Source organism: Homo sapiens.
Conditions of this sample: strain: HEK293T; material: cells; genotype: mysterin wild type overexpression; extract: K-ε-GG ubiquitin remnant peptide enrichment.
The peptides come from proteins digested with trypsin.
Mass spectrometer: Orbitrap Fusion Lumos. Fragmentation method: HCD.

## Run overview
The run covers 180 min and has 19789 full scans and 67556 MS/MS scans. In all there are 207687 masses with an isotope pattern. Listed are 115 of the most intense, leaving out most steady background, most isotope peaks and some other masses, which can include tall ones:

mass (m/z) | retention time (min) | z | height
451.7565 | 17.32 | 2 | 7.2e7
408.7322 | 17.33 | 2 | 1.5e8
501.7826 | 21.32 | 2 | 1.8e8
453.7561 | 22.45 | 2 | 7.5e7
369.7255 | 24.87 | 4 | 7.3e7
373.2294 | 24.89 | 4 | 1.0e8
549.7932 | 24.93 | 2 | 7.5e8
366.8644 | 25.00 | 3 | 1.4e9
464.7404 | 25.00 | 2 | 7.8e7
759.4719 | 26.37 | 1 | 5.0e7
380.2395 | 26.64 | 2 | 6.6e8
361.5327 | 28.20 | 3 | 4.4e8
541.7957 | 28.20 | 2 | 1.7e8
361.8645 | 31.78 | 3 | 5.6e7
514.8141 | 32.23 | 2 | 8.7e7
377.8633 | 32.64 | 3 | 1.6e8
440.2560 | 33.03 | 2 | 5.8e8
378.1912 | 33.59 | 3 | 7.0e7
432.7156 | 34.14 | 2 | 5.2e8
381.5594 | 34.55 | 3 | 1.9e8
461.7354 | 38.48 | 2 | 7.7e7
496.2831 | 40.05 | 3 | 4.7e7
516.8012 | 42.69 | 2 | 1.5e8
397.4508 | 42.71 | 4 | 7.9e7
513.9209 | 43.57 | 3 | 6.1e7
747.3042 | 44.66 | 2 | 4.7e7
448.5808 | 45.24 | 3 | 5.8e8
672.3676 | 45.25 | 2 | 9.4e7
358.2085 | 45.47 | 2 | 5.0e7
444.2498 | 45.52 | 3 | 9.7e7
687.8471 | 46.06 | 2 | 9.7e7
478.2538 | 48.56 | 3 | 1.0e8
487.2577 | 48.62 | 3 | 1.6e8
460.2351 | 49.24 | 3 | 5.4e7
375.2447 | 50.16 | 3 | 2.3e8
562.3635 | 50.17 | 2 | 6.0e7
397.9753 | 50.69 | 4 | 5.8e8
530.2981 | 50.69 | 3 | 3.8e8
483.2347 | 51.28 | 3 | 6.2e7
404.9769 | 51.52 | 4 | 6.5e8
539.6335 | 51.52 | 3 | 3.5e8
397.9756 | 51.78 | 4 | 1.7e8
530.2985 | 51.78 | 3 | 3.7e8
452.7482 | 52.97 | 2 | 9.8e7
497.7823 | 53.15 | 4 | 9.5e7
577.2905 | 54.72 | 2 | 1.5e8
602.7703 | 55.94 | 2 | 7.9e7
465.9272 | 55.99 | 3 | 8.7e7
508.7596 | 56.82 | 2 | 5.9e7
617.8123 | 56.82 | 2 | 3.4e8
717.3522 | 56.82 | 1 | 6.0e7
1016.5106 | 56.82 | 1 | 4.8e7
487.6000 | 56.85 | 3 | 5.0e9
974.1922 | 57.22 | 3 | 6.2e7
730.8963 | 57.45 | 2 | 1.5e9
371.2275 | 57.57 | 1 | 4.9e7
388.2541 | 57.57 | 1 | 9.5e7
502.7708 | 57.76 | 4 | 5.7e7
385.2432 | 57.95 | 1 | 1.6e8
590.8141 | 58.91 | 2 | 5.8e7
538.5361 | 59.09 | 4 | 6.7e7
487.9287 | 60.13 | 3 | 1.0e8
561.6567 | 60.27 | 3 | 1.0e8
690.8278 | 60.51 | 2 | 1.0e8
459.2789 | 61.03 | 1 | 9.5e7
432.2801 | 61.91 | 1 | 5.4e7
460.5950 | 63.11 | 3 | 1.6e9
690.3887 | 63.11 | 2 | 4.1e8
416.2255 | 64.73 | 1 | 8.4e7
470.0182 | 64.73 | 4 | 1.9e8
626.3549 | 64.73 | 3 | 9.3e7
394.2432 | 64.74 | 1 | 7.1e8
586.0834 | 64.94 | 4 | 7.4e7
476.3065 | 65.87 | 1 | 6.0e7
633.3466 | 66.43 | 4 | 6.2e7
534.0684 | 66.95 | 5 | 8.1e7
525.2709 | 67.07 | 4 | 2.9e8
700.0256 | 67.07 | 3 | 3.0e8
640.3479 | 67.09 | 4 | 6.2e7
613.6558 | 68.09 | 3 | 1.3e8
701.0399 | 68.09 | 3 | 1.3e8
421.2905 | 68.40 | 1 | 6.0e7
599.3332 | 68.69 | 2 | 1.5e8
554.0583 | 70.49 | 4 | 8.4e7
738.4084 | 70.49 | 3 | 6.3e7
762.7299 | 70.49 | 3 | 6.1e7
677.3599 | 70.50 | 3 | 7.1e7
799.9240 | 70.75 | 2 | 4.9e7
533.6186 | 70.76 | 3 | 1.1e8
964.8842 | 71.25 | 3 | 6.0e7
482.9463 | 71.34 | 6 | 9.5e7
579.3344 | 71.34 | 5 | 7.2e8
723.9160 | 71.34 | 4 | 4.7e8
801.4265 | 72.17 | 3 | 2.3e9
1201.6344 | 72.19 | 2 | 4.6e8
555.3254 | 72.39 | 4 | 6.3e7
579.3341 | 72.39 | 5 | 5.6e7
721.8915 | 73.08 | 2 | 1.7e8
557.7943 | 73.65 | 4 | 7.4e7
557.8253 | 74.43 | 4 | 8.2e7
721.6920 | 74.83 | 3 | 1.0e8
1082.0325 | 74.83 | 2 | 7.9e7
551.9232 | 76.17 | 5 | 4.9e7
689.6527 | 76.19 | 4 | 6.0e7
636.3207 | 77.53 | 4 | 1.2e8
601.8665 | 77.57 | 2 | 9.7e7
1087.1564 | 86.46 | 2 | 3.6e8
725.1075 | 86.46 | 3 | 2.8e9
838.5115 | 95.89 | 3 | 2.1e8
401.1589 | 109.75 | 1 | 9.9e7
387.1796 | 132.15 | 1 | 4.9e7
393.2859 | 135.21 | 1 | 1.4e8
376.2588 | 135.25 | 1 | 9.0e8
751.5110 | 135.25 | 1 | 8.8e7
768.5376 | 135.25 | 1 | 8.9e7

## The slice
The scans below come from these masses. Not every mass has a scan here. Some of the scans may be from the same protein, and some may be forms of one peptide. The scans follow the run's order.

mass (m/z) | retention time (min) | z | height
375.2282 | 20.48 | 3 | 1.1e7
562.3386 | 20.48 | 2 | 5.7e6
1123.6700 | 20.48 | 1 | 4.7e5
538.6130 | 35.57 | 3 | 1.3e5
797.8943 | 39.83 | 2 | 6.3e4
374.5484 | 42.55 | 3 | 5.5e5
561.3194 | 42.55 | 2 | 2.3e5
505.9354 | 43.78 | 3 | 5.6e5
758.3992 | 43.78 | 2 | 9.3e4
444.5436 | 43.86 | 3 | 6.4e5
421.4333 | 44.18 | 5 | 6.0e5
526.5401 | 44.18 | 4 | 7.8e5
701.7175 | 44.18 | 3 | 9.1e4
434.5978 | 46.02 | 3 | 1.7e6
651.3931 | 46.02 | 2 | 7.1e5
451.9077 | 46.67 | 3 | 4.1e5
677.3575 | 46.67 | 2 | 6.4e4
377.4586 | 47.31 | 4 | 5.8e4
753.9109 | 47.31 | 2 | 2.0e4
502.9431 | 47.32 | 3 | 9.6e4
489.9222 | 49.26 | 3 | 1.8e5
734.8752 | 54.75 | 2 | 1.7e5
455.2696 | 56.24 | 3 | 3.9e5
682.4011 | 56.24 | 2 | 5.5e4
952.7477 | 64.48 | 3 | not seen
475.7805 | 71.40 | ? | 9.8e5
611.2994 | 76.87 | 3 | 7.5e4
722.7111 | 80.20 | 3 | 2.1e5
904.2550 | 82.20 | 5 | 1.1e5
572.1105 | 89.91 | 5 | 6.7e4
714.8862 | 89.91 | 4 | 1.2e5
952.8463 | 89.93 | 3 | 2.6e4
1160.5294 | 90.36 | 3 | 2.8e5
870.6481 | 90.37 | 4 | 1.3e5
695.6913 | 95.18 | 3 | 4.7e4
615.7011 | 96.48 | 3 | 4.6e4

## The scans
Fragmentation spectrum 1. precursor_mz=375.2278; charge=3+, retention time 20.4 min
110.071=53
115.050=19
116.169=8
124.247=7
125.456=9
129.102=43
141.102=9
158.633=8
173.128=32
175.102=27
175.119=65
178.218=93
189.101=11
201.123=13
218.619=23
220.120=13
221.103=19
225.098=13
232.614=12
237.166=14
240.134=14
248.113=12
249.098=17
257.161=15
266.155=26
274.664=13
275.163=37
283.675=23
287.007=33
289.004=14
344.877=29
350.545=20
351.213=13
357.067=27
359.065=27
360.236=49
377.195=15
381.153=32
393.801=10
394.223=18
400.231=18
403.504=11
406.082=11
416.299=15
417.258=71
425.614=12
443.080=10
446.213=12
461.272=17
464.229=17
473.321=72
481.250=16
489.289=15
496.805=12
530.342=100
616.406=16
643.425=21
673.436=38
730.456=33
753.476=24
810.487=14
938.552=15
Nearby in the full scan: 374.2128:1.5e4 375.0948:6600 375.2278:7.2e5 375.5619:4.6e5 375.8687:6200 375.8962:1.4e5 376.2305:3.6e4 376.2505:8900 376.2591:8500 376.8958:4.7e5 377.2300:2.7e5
Best candidate: KQHSLLK[+114.0429]R
Match confidence: 99%
Protein: Small ribosomal subunit protein uS19 (RPS15, P62841)
Fragment matches:
  175.119 y1
  417.258 y2
  530.342 y3
  643.425 y4
  730.456 y5
  257.161 b2
  394.223 b3
  481.250 b4
  400.231 y2-NH3
  489.289 y7-H2O++
  240.134 b2-NH3
  377.195 b3-NH3
  189.101 b3-NH3++
  464.229 b4-NH3
  232.614 b4-NH3++
  110.071 immonium H

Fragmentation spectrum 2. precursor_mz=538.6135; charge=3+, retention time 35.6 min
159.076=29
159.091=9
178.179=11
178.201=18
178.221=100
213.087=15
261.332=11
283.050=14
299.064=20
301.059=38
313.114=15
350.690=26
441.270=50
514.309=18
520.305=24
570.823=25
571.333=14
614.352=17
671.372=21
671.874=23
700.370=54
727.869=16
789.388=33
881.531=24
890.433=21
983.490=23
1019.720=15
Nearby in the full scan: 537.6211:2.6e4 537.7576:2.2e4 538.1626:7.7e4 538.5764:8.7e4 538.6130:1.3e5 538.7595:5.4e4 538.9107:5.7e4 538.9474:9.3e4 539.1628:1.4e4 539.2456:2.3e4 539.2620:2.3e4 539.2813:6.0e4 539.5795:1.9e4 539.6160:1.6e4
Best candidate: [+42.0106]-TENSTSAPAAKPK[+114.0429]R
Match confidence: 85%
Protein: Histone H1.0 (H1-0, P07305)
Fragment matches:
  514.309 y3
  881.531 y7
  441.270 y7++
  520.305 y9++
  570.823 y10++
  614.352 y11++
  671.372 y12++
  671.874 y12++ iso1

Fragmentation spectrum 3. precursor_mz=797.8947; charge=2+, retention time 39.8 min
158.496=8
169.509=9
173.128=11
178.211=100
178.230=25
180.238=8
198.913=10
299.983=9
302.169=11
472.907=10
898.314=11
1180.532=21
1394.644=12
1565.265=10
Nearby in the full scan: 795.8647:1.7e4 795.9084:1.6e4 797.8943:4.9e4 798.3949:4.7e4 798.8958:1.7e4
Best candidate: TVTITK[+114.0429]EDESTEK
Match confidence: 80%
Other possibilities: TVTITKEDESTEK[+114.0429] 5%
Positional isomers that this scan does not fully resolve.
Protein: E3 ubiquitin-protein ligase RAD18 (RAD18, Q9NS91)
Fragment matches, assuming the first:
  1180.532 y9
  1394.644 y11
  302.169 b3
  173.128 a2

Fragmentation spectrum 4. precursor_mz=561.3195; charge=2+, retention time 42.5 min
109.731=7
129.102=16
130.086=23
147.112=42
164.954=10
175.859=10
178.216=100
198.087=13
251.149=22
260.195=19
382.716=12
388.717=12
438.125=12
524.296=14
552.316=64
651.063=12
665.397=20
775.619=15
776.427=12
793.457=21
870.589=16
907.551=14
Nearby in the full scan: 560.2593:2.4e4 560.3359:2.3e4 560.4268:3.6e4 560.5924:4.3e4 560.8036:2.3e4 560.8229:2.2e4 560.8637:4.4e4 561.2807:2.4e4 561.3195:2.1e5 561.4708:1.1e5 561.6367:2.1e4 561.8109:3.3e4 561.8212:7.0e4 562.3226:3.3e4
Best candidate: QSIQK[+114.0429]YIK
Match confidence: 95%
Protein: Histone H1.0 (H1-0, P07305)
Fragment matches:
  147.112 y1
  260.195 y2
  665.397 y4
  793.457 y5
  129.102 y1-H2O
  130.086 y1-NH3
  776.427 y5-NH3
  388.717 y5-NH3++
  198.087 b2-H2O
  552.316 parent-H2O++

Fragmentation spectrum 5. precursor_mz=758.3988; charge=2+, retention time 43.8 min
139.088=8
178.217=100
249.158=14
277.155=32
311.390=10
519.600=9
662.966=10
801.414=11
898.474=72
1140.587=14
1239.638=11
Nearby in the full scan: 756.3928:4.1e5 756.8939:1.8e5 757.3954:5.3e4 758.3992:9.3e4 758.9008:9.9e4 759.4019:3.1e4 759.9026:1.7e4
Best candidate: YLVNQPPSK[+114.0429]AER
Match confidence: 90%
Protein: Long-chain fatty acid transport protein 3 (SLC27A3, Q5K4L6)
Fragment matches:
  801.414 y6
  898.474 y7
  1140.587 y9
  1239.638 y10
  277.155 b2
  249.158 a2

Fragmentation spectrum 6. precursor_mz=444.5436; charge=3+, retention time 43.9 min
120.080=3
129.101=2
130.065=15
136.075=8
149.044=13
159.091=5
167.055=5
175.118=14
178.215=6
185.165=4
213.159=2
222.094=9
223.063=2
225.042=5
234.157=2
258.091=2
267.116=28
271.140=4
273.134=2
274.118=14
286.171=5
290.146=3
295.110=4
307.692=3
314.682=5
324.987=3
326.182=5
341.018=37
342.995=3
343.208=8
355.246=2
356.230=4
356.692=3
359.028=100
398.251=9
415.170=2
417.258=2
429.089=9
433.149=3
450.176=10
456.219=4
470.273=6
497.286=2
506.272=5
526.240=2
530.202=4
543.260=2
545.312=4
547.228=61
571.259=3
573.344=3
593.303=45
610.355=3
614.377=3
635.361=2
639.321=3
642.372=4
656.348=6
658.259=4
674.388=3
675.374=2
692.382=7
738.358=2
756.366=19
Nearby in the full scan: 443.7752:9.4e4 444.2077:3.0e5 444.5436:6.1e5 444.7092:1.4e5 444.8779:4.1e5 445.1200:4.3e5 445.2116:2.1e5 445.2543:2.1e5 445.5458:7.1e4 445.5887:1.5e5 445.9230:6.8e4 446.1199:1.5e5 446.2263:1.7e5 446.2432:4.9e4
Best candidate: LK[+114.0429]NWEPC[+57.0215]DR
Match confidence: 99%
Protein: E3 ubiquitin-protein ligase XIAP (XIAP, P98170)
Fragment matches:
  175.118 y1
  290.146 y2
  450.176 y3
  547.228 y4
  274.118 y4++
  356.230 b2
  470.273 b3
  656.348 b4
  433.149 y3-NH3
  530.202 y4-NH3
  658.259 y5-H2O
  639.321 b4-NH3
  159.091 immonium W

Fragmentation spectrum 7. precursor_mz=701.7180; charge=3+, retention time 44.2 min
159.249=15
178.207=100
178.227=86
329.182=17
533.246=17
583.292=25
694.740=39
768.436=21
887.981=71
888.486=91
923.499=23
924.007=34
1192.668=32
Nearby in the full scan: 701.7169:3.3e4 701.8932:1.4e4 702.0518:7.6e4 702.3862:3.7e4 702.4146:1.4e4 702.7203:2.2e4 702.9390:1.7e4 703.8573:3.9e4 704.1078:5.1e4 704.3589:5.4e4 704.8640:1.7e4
Best candidate: KEAPPMEKPEVVK[+114.0429]THLR
Match confidence: 90%
Protein: Small ribosomal subunit protein uS19 (RPS15, P62841)
Fragment matches:
  768.436 y5
  1192.668 y9
  887.981 y14++
  923.499 y15++
  329.182 b3
  888.486 y14++ iso1
  924.007 y15++ iso1

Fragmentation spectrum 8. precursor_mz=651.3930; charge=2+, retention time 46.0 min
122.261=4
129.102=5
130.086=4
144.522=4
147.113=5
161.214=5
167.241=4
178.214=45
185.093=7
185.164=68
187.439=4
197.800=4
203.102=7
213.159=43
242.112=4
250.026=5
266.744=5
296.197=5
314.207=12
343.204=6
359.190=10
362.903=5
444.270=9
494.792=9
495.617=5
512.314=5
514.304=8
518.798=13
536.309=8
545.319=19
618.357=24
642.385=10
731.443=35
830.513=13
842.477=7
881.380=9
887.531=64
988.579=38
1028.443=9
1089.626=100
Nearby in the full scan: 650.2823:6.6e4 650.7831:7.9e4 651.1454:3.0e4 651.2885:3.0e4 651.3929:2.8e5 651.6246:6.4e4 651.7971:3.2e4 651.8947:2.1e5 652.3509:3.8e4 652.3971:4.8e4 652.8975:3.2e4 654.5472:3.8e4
Best candidate: LVTTGVLK[+114.0429]QTK
Match confidence: 99%
Protein: Histone H1.0 (H1-0, P07305)
Fragment matches:
  147.113 y1
  618.357 y4
  731.443 y5
  830.513 y6
  887.531 y7
  444.270 y7++
  988.579 y8
  494.792 y8++
  1089.626 y9
  545.319 y9++
  213.159 b2
  314.207 b3
  129.102 y1-H2O
  130.086 y1-NH3
  359.190 y3-NH3
  536.309 y9-H2O++
  296.197 b3-H2O
  185.164 a2
  642.385 parent-H2O++
  185.093 int TT-H2O
  203.102 int TT

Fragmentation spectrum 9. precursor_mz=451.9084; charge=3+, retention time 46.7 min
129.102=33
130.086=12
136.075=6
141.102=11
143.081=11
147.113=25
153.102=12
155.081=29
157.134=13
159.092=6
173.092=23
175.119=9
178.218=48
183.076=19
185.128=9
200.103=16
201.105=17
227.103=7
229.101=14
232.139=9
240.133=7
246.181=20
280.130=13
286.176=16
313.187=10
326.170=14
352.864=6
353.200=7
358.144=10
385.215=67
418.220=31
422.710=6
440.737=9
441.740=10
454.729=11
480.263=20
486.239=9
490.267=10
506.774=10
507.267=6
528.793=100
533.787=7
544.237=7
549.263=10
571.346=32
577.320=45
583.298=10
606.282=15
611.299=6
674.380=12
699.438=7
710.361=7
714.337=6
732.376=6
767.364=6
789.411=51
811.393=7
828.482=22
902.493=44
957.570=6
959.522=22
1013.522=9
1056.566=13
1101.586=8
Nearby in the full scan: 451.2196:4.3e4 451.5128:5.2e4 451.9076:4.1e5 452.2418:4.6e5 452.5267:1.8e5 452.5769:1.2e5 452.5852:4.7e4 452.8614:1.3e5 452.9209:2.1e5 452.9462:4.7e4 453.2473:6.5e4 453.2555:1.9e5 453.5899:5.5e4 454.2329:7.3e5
Best candidate: EAPPMEKPEVVK
Match confidence: 99%
Protein: Small ribosomal subunit protein uS19 (RPS15, P62841)
Fragment matches:
  147.113 y1
  246.181 y2
  571.346 y5
  286.176 y5++
  699.438 y6
  828.482 y7
  959.522 y8
  480.263 y8++
  1056.566 y9
  528.793 y9++
  352.864 y9+++
  577.320 y10++
  385.215 y10+++
  129.102 y1-H2O
  130.086 y1-NH3
  183.076 b2-H2O
  280.130 b3-H2O
  173.092 a2
  326.170 int PEV
  358.144 int PME
  486.239 int PMEK
  353.200 y9+++ iso1

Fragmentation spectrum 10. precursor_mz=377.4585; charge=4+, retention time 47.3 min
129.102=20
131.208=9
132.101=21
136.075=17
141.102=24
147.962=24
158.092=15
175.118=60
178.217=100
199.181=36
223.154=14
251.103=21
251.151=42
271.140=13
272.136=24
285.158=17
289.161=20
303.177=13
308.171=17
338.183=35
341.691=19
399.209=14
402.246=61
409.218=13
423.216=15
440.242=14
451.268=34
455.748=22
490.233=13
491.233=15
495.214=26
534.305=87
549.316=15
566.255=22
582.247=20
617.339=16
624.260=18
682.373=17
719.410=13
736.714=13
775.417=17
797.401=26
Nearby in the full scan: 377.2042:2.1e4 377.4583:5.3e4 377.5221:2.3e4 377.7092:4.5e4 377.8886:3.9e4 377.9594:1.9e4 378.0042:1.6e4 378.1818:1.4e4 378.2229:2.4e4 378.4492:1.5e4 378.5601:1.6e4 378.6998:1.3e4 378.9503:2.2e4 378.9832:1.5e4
Best candidate: NAVQALIDK[+114.0429]HQR
Match confidence: 99%
Protein: DGAT1/2-independent enzyme synthesizing storage lipids (TMEM68, Q96MH6)
Fragment matches:
  175.118 y1
  303.177 y2
  440.242 y3
  682.373 y4
  341.691 y4++
  797.401 y5
  399.209 y5++
  455.748 y6++
  285.158 b3
  534.305 b9++
  423.216 y3-NH3
  158.092 a2
Looks chimeric with: HGINC[+57.0215]FINR [z=3] - y2 289.161, b3 308.171, y3 402.246, y4 549.316, b5 582.247

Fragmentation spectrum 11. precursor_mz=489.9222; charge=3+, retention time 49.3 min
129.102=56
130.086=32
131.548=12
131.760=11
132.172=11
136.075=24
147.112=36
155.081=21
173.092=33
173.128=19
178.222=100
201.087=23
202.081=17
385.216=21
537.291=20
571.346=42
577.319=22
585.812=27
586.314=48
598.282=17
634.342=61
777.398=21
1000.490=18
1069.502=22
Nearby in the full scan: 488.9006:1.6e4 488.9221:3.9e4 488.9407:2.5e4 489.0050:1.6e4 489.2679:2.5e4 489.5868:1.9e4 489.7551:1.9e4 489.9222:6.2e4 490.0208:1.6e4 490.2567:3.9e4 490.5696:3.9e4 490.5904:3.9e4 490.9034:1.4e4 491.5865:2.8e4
Compared with scan 9, this peptide measures about 114.04 Da heavier. Shared peaks include that scan's y1 and y5. Shifted by that mass, divided by the ion's charge: that scan's y8++ to 537.291, y9++ to 585.812, y10++ to 634.342.
Best candidate: EAPPMEK[+114.0429]PEVVK
Match confidence: 99%
Protein: Small ribosomal subunit protein uS19 (RPS15, P62841)
Fragment matches:
  147.112 y1
  173.128 y3++
  571.346 y5
  537.291 y8++
  585.812 y9++
  634.342 y10++
  201.087 b2
  129.102 y1-H2O
  130.086 y1-NH3
  173.092 a2
  598.282 int EK[+114.0429]PE

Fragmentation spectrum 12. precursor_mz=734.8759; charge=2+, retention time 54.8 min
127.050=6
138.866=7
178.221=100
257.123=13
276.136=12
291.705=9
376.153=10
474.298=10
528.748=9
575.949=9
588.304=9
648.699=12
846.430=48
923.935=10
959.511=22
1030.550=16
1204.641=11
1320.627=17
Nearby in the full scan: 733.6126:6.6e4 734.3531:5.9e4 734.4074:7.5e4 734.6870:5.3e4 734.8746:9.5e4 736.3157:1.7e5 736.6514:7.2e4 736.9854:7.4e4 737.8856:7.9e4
Best candidate: AGFYALGEGDK[+114.0429]VK
Match confidence: 75%
Other possibilities: AGFYALGEGDKVK[+114.0429] 10%
Positional isomers that this scan does not fully resolve.
Protein: E3 ubiquitin-protein ligase XIAP (XIAP, P98170)
Fragment matches, assuming the first:
  846.430 y7
  959.511 y8
  1030.550 y9
  276.136 b3
  588.304 y10-H2O++

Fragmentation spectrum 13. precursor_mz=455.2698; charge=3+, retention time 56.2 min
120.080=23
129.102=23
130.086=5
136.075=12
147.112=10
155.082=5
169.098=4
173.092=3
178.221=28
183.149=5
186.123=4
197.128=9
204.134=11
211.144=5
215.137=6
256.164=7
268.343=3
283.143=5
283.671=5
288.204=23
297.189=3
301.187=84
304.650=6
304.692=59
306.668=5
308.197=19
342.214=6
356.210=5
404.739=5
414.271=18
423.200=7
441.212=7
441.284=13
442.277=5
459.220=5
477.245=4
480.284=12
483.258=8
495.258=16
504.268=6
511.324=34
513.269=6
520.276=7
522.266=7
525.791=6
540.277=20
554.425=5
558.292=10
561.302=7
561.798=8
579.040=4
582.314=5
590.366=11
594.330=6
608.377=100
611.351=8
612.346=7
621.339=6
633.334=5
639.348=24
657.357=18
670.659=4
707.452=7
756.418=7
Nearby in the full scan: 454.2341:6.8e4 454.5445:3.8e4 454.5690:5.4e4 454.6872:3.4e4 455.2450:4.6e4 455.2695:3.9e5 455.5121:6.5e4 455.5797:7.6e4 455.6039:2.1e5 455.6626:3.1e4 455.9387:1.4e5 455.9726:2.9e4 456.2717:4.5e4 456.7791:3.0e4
Best candidate: ESK[+114.0429]VVVPPLPGK
Match confidence: 99%
Protein: Sorting nexin-3 (SNX3, O60493)
Fragment matches:
  147.112 y1
  204.134 y2
  301.187 y3
  414.271 y4
  511.324 y5
  256.164 y5++
  608.377 y6
  304.692 y6++
  707.452 y7
  459.220 b3
  558.292 b4
  657.357 b5
  756.418 b6
  129.102 y1-H2O
  130.086 y1-NH3
  186.123 y2-H2O
  441.212 b3-H2O
  540.277 b4-H2O
  639.348 b5-H2O
  155.082 int PG
  183.149 int PL-CO
  197.128 int VP
  211.144 int PL
  308.197 int PPL
  342.214 int K[+114.0429]V
  441.284 int K[+114.0429]VV

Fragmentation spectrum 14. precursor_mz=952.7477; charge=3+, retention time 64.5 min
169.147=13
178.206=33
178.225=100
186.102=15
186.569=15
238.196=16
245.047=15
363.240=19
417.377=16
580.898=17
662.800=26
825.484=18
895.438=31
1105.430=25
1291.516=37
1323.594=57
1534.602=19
Best candidate: C[+57.0215]FHC[+57.0215]GGGLTDWK[+114.0429]PSEDPWEQHAK
Match confidence: 60%
Protein: E3 ubiquitin-protein ligase XIAP (XIAP, P98170), if the peptide is right
Fragment matches:
  895.438 y7
  1323.594 y11
  1105.430 b10
  1291.516 b11

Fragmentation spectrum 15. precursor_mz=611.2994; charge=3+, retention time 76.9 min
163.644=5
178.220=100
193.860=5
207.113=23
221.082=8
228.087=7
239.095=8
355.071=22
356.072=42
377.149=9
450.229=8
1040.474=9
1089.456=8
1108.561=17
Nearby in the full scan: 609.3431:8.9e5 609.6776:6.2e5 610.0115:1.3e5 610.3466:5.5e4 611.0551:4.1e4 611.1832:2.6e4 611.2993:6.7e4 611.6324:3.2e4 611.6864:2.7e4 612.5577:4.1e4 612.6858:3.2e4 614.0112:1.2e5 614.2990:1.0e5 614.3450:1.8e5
Best candidate: SFFDNISSELK[+114.0429]TSSR
Match confidence: 60%
Protein: Protein LSM14 homolog B (LSM14B, Q9BX40), if the peptide is right
Fragment matches:
  450.229 y4
  1108.561 y9
  207.113 a2

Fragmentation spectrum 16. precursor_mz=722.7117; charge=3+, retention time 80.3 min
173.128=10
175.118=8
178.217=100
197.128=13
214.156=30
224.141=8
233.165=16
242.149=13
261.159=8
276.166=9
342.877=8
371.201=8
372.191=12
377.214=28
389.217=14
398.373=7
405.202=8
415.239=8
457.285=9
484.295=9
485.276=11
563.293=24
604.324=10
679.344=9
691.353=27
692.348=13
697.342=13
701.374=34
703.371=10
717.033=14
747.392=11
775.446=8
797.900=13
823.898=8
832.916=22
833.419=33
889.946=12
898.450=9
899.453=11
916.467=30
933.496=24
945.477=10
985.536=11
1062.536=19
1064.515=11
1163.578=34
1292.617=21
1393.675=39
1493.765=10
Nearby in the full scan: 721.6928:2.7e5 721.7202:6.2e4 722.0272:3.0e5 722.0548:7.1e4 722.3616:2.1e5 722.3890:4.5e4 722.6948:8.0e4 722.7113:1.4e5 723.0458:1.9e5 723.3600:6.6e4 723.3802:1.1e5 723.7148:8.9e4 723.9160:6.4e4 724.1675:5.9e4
Best candidate: QLFIATVTETEK[+114.0429]QWTTR
Match confidence: 99%
Protein: Zinc-regulated GTPase metalloprotein activator 1A (ZNG1A, Q9BRT8)
Fragment matches:
  175.118 y1
  276.166 y2
  377.214 y3
  563.293 y4
  691.353 y5
  933.496 y6
  1062.536 y7
  1163.578 y8
  1292.617 y9
  1393.675 y10
  697.342 y10++
  832.916 y13++
  242.149 b2
  389.217 b3
  916.467 y6-NH3
  823.898 y13-H2O++
  224.141 b2-H2O
  371.201 b3-H2O
  372.191 b3-NH3
  484.295 b4-H2O
  485.276 b4-NH3
  985.536 b9-H2O
  214.156 a2
  717.033 parent-NH3+++
  233.165 int LF-CO
  261.159 int LF
  833.419 y13++ iso1

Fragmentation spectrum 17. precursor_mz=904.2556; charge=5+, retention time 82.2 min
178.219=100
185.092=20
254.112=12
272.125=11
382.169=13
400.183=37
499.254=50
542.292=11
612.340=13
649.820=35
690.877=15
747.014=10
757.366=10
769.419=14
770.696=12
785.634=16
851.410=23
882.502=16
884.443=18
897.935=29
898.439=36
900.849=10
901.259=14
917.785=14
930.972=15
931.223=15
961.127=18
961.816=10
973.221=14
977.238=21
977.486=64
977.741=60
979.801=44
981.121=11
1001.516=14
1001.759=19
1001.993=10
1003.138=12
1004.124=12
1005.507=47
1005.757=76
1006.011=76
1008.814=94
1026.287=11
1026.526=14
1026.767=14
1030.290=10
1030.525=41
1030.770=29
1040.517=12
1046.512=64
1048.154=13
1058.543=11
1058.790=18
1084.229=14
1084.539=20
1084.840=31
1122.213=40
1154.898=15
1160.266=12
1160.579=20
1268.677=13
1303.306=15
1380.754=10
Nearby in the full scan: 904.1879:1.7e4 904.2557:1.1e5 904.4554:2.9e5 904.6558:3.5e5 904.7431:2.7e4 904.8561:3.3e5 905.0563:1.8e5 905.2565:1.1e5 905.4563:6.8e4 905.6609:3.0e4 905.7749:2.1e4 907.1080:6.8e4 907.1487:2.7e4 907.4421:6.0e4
Best candidate: unknown

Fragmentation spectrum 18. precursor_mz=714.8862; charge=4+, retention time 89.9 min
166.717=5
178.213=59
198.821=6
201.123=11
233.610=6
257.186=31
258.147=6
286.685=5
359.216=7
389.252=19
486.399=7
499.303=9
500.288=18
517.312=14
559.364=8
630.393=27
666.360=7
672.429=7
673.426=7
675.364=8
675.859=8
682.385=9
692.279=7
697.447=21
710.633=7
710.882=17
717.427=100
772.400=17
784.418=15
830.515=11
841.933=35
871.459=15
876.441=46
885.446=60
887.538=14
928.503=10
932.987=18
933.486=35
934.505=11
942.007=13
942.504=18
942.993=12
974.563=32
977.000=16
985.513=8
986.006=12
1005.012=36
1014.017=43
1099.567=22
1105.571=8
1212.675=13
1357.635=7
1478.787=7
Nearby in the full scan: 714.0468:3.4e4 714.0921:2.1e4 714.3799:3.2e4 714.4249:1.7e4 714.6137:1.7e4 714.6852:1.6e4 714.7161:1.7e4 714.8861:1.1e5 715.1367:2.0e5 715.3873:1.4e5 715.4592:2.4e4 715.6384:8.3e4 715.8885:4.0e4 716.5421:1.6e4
Best candidate: SRVDLSNVLDLHAFDSLSGISLQK[+114.0429]K
Match confidence: 85%
Other possibilities: SRVDLSNVLDLHAFDSLSGISLQKK[+114.0429] 10%
Positional isomers that this scan does not fully resolve.
Protein: Zinc-regulated GTPase metalloprotein activator 1A (ZNG1A, Q9BRT8) (or a close relative)
Fragment matches, assuming the first:
  389.252 y2
  517.312 y3
  630.393 y4
  717.427 y5
  359.216 y5++
  830.515 y6
  887.538 y7
  974.563 y8
  772.400 b7
  871.459 b8
  1099.567 b10
  1212.675 b11
  675.364 b12++
  710.882 b13++
  784.418 b14++
  841.933 b15++
  885.446 b16++
  985.513 b18++
  1014.017 b19++
  499.303 y3-H2O
  500.288 y3-NH3
  666.360 b12-H2O++
  876.441 b16-H2O++
  932.987 b17-H2O++
  933.486 b17-NH3++
  977.000 b18-NH3++
  1005.012 b19-H2O++
  1105.571 b21-NH3++
  710.633 parent-NH3++++
  201.123 int LS
  258.147 int LSG

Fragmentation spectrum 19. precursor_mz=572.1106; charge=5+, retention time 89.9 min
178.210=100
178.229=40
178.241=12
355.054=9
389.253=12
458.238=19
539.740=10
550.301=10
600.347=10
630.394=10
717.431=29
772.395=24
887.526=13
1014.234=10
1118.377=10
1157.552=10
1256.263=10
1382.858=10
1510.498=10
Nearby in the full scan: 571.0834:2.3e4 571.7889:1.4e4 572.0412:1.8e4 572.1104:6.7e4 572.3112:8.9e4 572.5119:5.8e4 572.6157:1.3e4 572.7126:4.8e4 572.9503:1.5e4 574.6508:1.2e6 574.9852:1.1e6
Same neutral mass as scan 18, in a different charge state and at about the same time. Shared peaks include scan 18's b7, y2, y4, y5 and y7.
Best candidate: SRVDLSNVLDLHAFDSLSGISLQK[+114.0429]K
Match confidence: 85%
Protein: Zinc-regulated GTPase metalloprotein activator 1A (ZNG1A, Q9BRT8) (or a close relative)
Fragment matches:
  389.253 y2
  630.394 y4
  717.431 y5
  887.526 y7
  458.238 b4
  772.395 b7
  550.301 b10++

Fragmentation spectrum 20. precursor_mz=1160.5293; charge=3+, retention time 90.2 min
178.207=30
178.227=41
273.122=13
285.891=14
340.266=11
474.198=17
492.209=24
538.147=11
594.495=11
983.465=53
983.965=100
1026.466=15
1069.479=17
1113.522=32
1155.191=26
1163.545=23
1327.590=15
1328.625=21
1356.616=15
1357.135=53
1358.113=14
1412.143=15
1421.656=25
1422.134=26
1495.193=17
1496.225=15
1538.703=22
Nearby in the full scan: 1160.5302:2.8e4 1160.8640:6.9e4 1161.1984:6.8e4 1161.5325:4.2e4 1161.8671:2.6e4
Best candidate: [+42.0106]-TFNSFEGSK[+114.0429]TC[+57.0215]VPADINKEEEFVEEFNR
Match confidence: 60%
Protein: E3 ubiquitin-protein ligase XIAP (XIAP, P98170), if the peptide is right
Fragment matches:
  1069.479 y8
  1327.590 y10
  983.465 y16++
  1163.545 y19++
  1356.616 y22++
  492.209 b4
  1412.143 y23-H2O++
  273.122 b2-H2O
  474.198 b4-H2O
  983.965 y16++ iso1

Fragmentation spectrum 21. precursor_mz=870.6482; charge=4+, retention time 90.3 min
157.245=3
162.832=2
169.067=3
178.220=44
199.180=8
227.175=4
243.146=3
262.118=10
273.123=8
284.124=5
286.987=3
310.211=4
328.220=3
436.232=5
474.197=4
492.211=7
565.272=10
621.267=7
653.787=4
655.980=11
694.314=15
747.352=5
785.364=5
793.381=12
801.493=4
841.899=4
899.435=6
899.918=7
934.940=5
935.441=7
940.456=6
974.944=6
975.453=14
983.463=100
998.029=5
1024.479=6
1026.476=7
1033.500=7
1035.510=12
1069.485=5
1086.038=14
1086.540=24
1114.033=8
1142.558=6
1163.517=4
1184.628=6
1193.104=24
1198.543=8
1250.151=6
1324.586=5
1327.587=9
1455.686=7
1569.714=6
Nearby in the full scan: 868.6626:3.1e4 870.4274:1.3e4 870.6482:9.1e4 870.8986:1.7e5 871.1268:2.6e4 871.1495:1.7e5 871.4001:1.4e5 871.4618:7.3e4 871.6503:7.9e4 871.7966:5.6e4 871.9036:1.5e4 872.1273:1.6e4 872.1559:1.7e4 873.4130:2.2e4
Best candidate: [+42.0106]-TFNSFEGSK[+114.0429]TC[+57.0215]VPADINKEEEFVEEFNR
Match confidence: 99%
Protein: E3 ubiquitin-protein ligase XIAP (XIAP, P98170)
Fragment matches:
  436.232 y3
  565.272 y4
  694.314 y5
  793.381 y6
  940.456 y7
  1069.485 y8
  1198.543 y9
  1327.587 y10
  1455.686 y11
  1569.714 y12
  785.364 y12++
  841.899 y13++
  899.435 y14++
  934.940 y15++
  983.463 y16++
  655.980 y16+++
  1163.517 y19++
  492.211 b4
  974.944 y16-NH3++
  1024.479 y17-NH3++
  273.123 b2-H2O
  474.197 b4-H2O
  621.267 b5-H2O
  243.146 int NK
  262.118 int FN
  284.124 int PAD
  935.441 y15++ iso1
  975.453 y16-NH3++ iso1

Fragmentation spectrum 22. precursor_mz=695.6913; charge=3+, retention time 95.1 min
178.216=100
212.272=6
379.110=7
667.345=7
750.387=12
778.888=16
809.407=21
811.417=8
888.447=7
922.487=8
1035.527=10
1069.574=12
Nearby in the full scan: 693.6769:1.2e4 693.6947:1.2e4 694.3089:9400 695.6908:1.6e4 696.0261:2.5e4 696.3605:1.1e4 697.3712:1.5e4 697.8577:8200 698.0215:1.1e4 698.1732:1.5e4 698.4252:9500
Best candidate: GASSLLGPEGFFLGK[+114.0429]MGFR
Match confidence: 90%
Protein: Carbohydrate deacetylase (YDJC, A8MPS7)
Fragment matches:
  809.407 y6
  922.487 y7
  1069.574 y8
  750.387 y12++
  778.888 y13++

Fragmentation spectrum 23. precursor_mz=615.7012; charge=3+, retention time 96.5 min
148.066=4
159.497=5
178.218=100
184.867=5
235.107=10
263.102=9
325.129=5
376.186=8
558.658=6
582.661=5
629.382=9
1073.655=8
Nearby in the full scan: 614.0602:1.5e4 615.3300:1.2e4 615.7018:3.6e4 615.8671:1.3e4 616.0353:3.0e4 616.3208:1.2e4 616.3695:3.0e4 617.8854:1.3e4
Best candidate: DFLVIPSPVLVK[+114.0429]LYK
Match confidence: 85%
Other possibilities: DFLVIPSPVLVKLYK[+114.0429] 5%
Positional isomers that this scan does not fully resolve.
Protein: Phosphatidylinositol 4-kinase alpha (PI4KA, P42356)
Fragment matches, assuming the first:
  1073.655 y8
  629.382 y10++
  263.102 b2
  376.186 b3
  235.107 a2

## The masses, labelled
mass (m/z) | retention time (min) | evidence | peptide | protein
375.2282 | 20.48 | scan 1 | KQHSLLK[+114.0429]R | RPS15
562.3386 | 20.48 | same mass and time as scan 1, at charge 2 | KQHSLLK[+114.0429]R | RPS15
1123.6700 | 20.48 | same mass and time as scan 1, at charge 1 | KQHSLLK[+114.0429]R | RPS15
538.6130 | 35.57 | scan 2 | [+42.0106]-TENSTSAPAAKPK[+114.0429]R | H1-0
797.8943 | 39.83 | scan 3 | TVTITK[+114.0429]EDESTEK (site uncertain) | RAD18
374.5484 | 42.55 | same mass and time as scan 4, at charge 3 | QSIQK[+114.0429]YIK | H1-0
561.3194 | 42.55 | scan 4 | QSIQK[+114.0429]YIK | H1-0
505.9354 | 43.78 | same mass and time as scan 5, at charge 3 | YLVNQPPSK[+114.0429]AER | SLC27A3
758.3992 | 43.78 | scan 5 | YLVNQPPSK[+114.0429]AER | SLC27A3
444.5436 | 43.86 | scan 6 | LK[+114.0429]NWEPC[+57.0215]DR | XIAP
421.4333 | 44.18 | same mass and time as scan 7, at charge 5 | KEAPPMEKPEVVK[+114.0429]THLR | RPS15
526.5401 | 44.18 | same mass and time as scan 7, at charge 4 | KEAPPMEKPEVVK[+114.0429]THLR | RPS15
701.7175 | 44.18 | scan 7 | KEAPPMEKPEVVK[+114.0429]THLR | RPS15
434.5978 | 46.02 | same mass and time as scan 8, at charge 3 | LVTTGVLK[+114.0429]QTK | H1-0
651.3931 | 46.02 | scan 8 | LVTTGVLK[+114.0429]QTK | H1-0
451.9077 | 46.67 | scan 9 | EAPPMEKPEVVK | RPS15
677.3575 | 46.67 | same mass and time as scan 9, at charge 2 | EAPPMEKPEVVK | RPS15
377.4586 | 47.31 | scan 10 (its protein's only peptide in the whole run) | NAVQALIDK[+114.0429]HQR | TMEM68 (rests on one peptide)
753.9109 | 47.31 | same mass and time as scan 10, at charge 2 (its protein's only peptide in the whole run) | NAVQALIDK[+114.0429]HQR | TMEM68 (rests on one peptide)
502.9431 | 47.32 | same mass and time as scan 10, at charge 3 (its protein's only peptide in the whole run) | NAVQALIDK[+114.0429]HQR | TMEM68 (rests on one peptide)
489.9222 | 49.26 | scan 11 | EAPPMEK[+114.0429]PEVVK | RPS15
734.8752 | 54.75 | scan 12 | AGFYALGEGDK[+114.0429]VK (site uncertain) | XIAP
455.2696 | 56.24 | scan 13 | ESK[+114.0429]VVVPPLPGK | SNX3
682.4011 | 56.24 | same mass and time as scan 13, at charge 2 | ESK[+114.0429]VVVPPLPGK | SNX3
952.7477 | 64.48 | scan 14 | C[+57.0215]FHC[+57.0215]GGGLTDWK[+114.0429]PSEDPWEQHAK (uncertain) | XIAP, if the peptide is right
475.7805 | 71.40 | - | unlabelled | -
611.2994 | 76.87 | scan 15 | SFFDNISSELK[+114.0429]TSSR (uncertain) | LSM14B, if the peptide is right
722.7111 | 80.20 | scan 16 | QLFIATVTETEK[+114.0429]QWTTR | ZNG1A
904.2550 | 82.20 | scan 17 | unlabelled | -
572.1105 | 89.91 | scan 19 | SRVDLSNVLDLHAFDSLSGISLQK[+114.0429]K | ZNG1A (or a close relative)
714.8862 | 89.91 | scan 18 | SRVDLSNVLDLHAFDSLSGISLQK[+114.0429]K (site uncertain) | ZNG1A (or a close relative)
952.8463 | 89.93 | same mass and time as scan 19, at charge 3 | SRVDLSNVLDLHAFDSLSGISLQK[+114.0429]K | ZNG1A (or a close relative)
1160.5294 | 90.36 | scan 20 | [+42.0106]-TFNSFEGSK[+114.0429]TC[+57.0215]VPADINKEEEFVEEFNR (uncertain) | XIAP, if the peptide is right
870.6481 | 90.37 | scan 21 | [+42.0106]-TFNSFEGSK[+114.0429]TC[+57.0215]VPADINKEEEFVEEFNR | XIAP
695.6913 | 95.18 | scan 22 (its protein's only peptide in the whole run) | GASSLLGPEGFFLGK[+114.0429]MGFR | YDJC (rests on one peptide)
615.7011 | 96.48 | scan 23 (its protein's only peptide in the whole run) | DFLVIPSPVLVK[+114.0429]LYK (site uncertain) | PI4KA (rests on one peptide)

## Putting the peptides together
- Scans 1, 7, 9 and 11: 3 peptides of Small ribosomal subunit protein uS19 (RPS15, P62841). These scans cover residues 52-59 and 65-81 of its 145 residues.
- Scans 2, 4 and 8: 3 peptides of Histone H1.0 (H1-0, P07305). These scans cover residues 2-15, 48-55 and 75-85 of its 194 residues.
- Scans 6, 12 and 21: 3 peptides of E3 ubiquitin-protein ligase XIAP (XIAP, P98170). These scans cover residues 2-29, 207-215 and 287-299 of its 497 residues. Scans 14 and 20 may belong here too.
- Scans 16, 18 and 19: 2 peptides of Zinc-regulated GTPase metalloprotein activator 1A (ZNG1A, Q9BRT8). These scans cover residues 235-259 and 371-387 of its 395 residues. 1 of the peptides could also come from a close relative.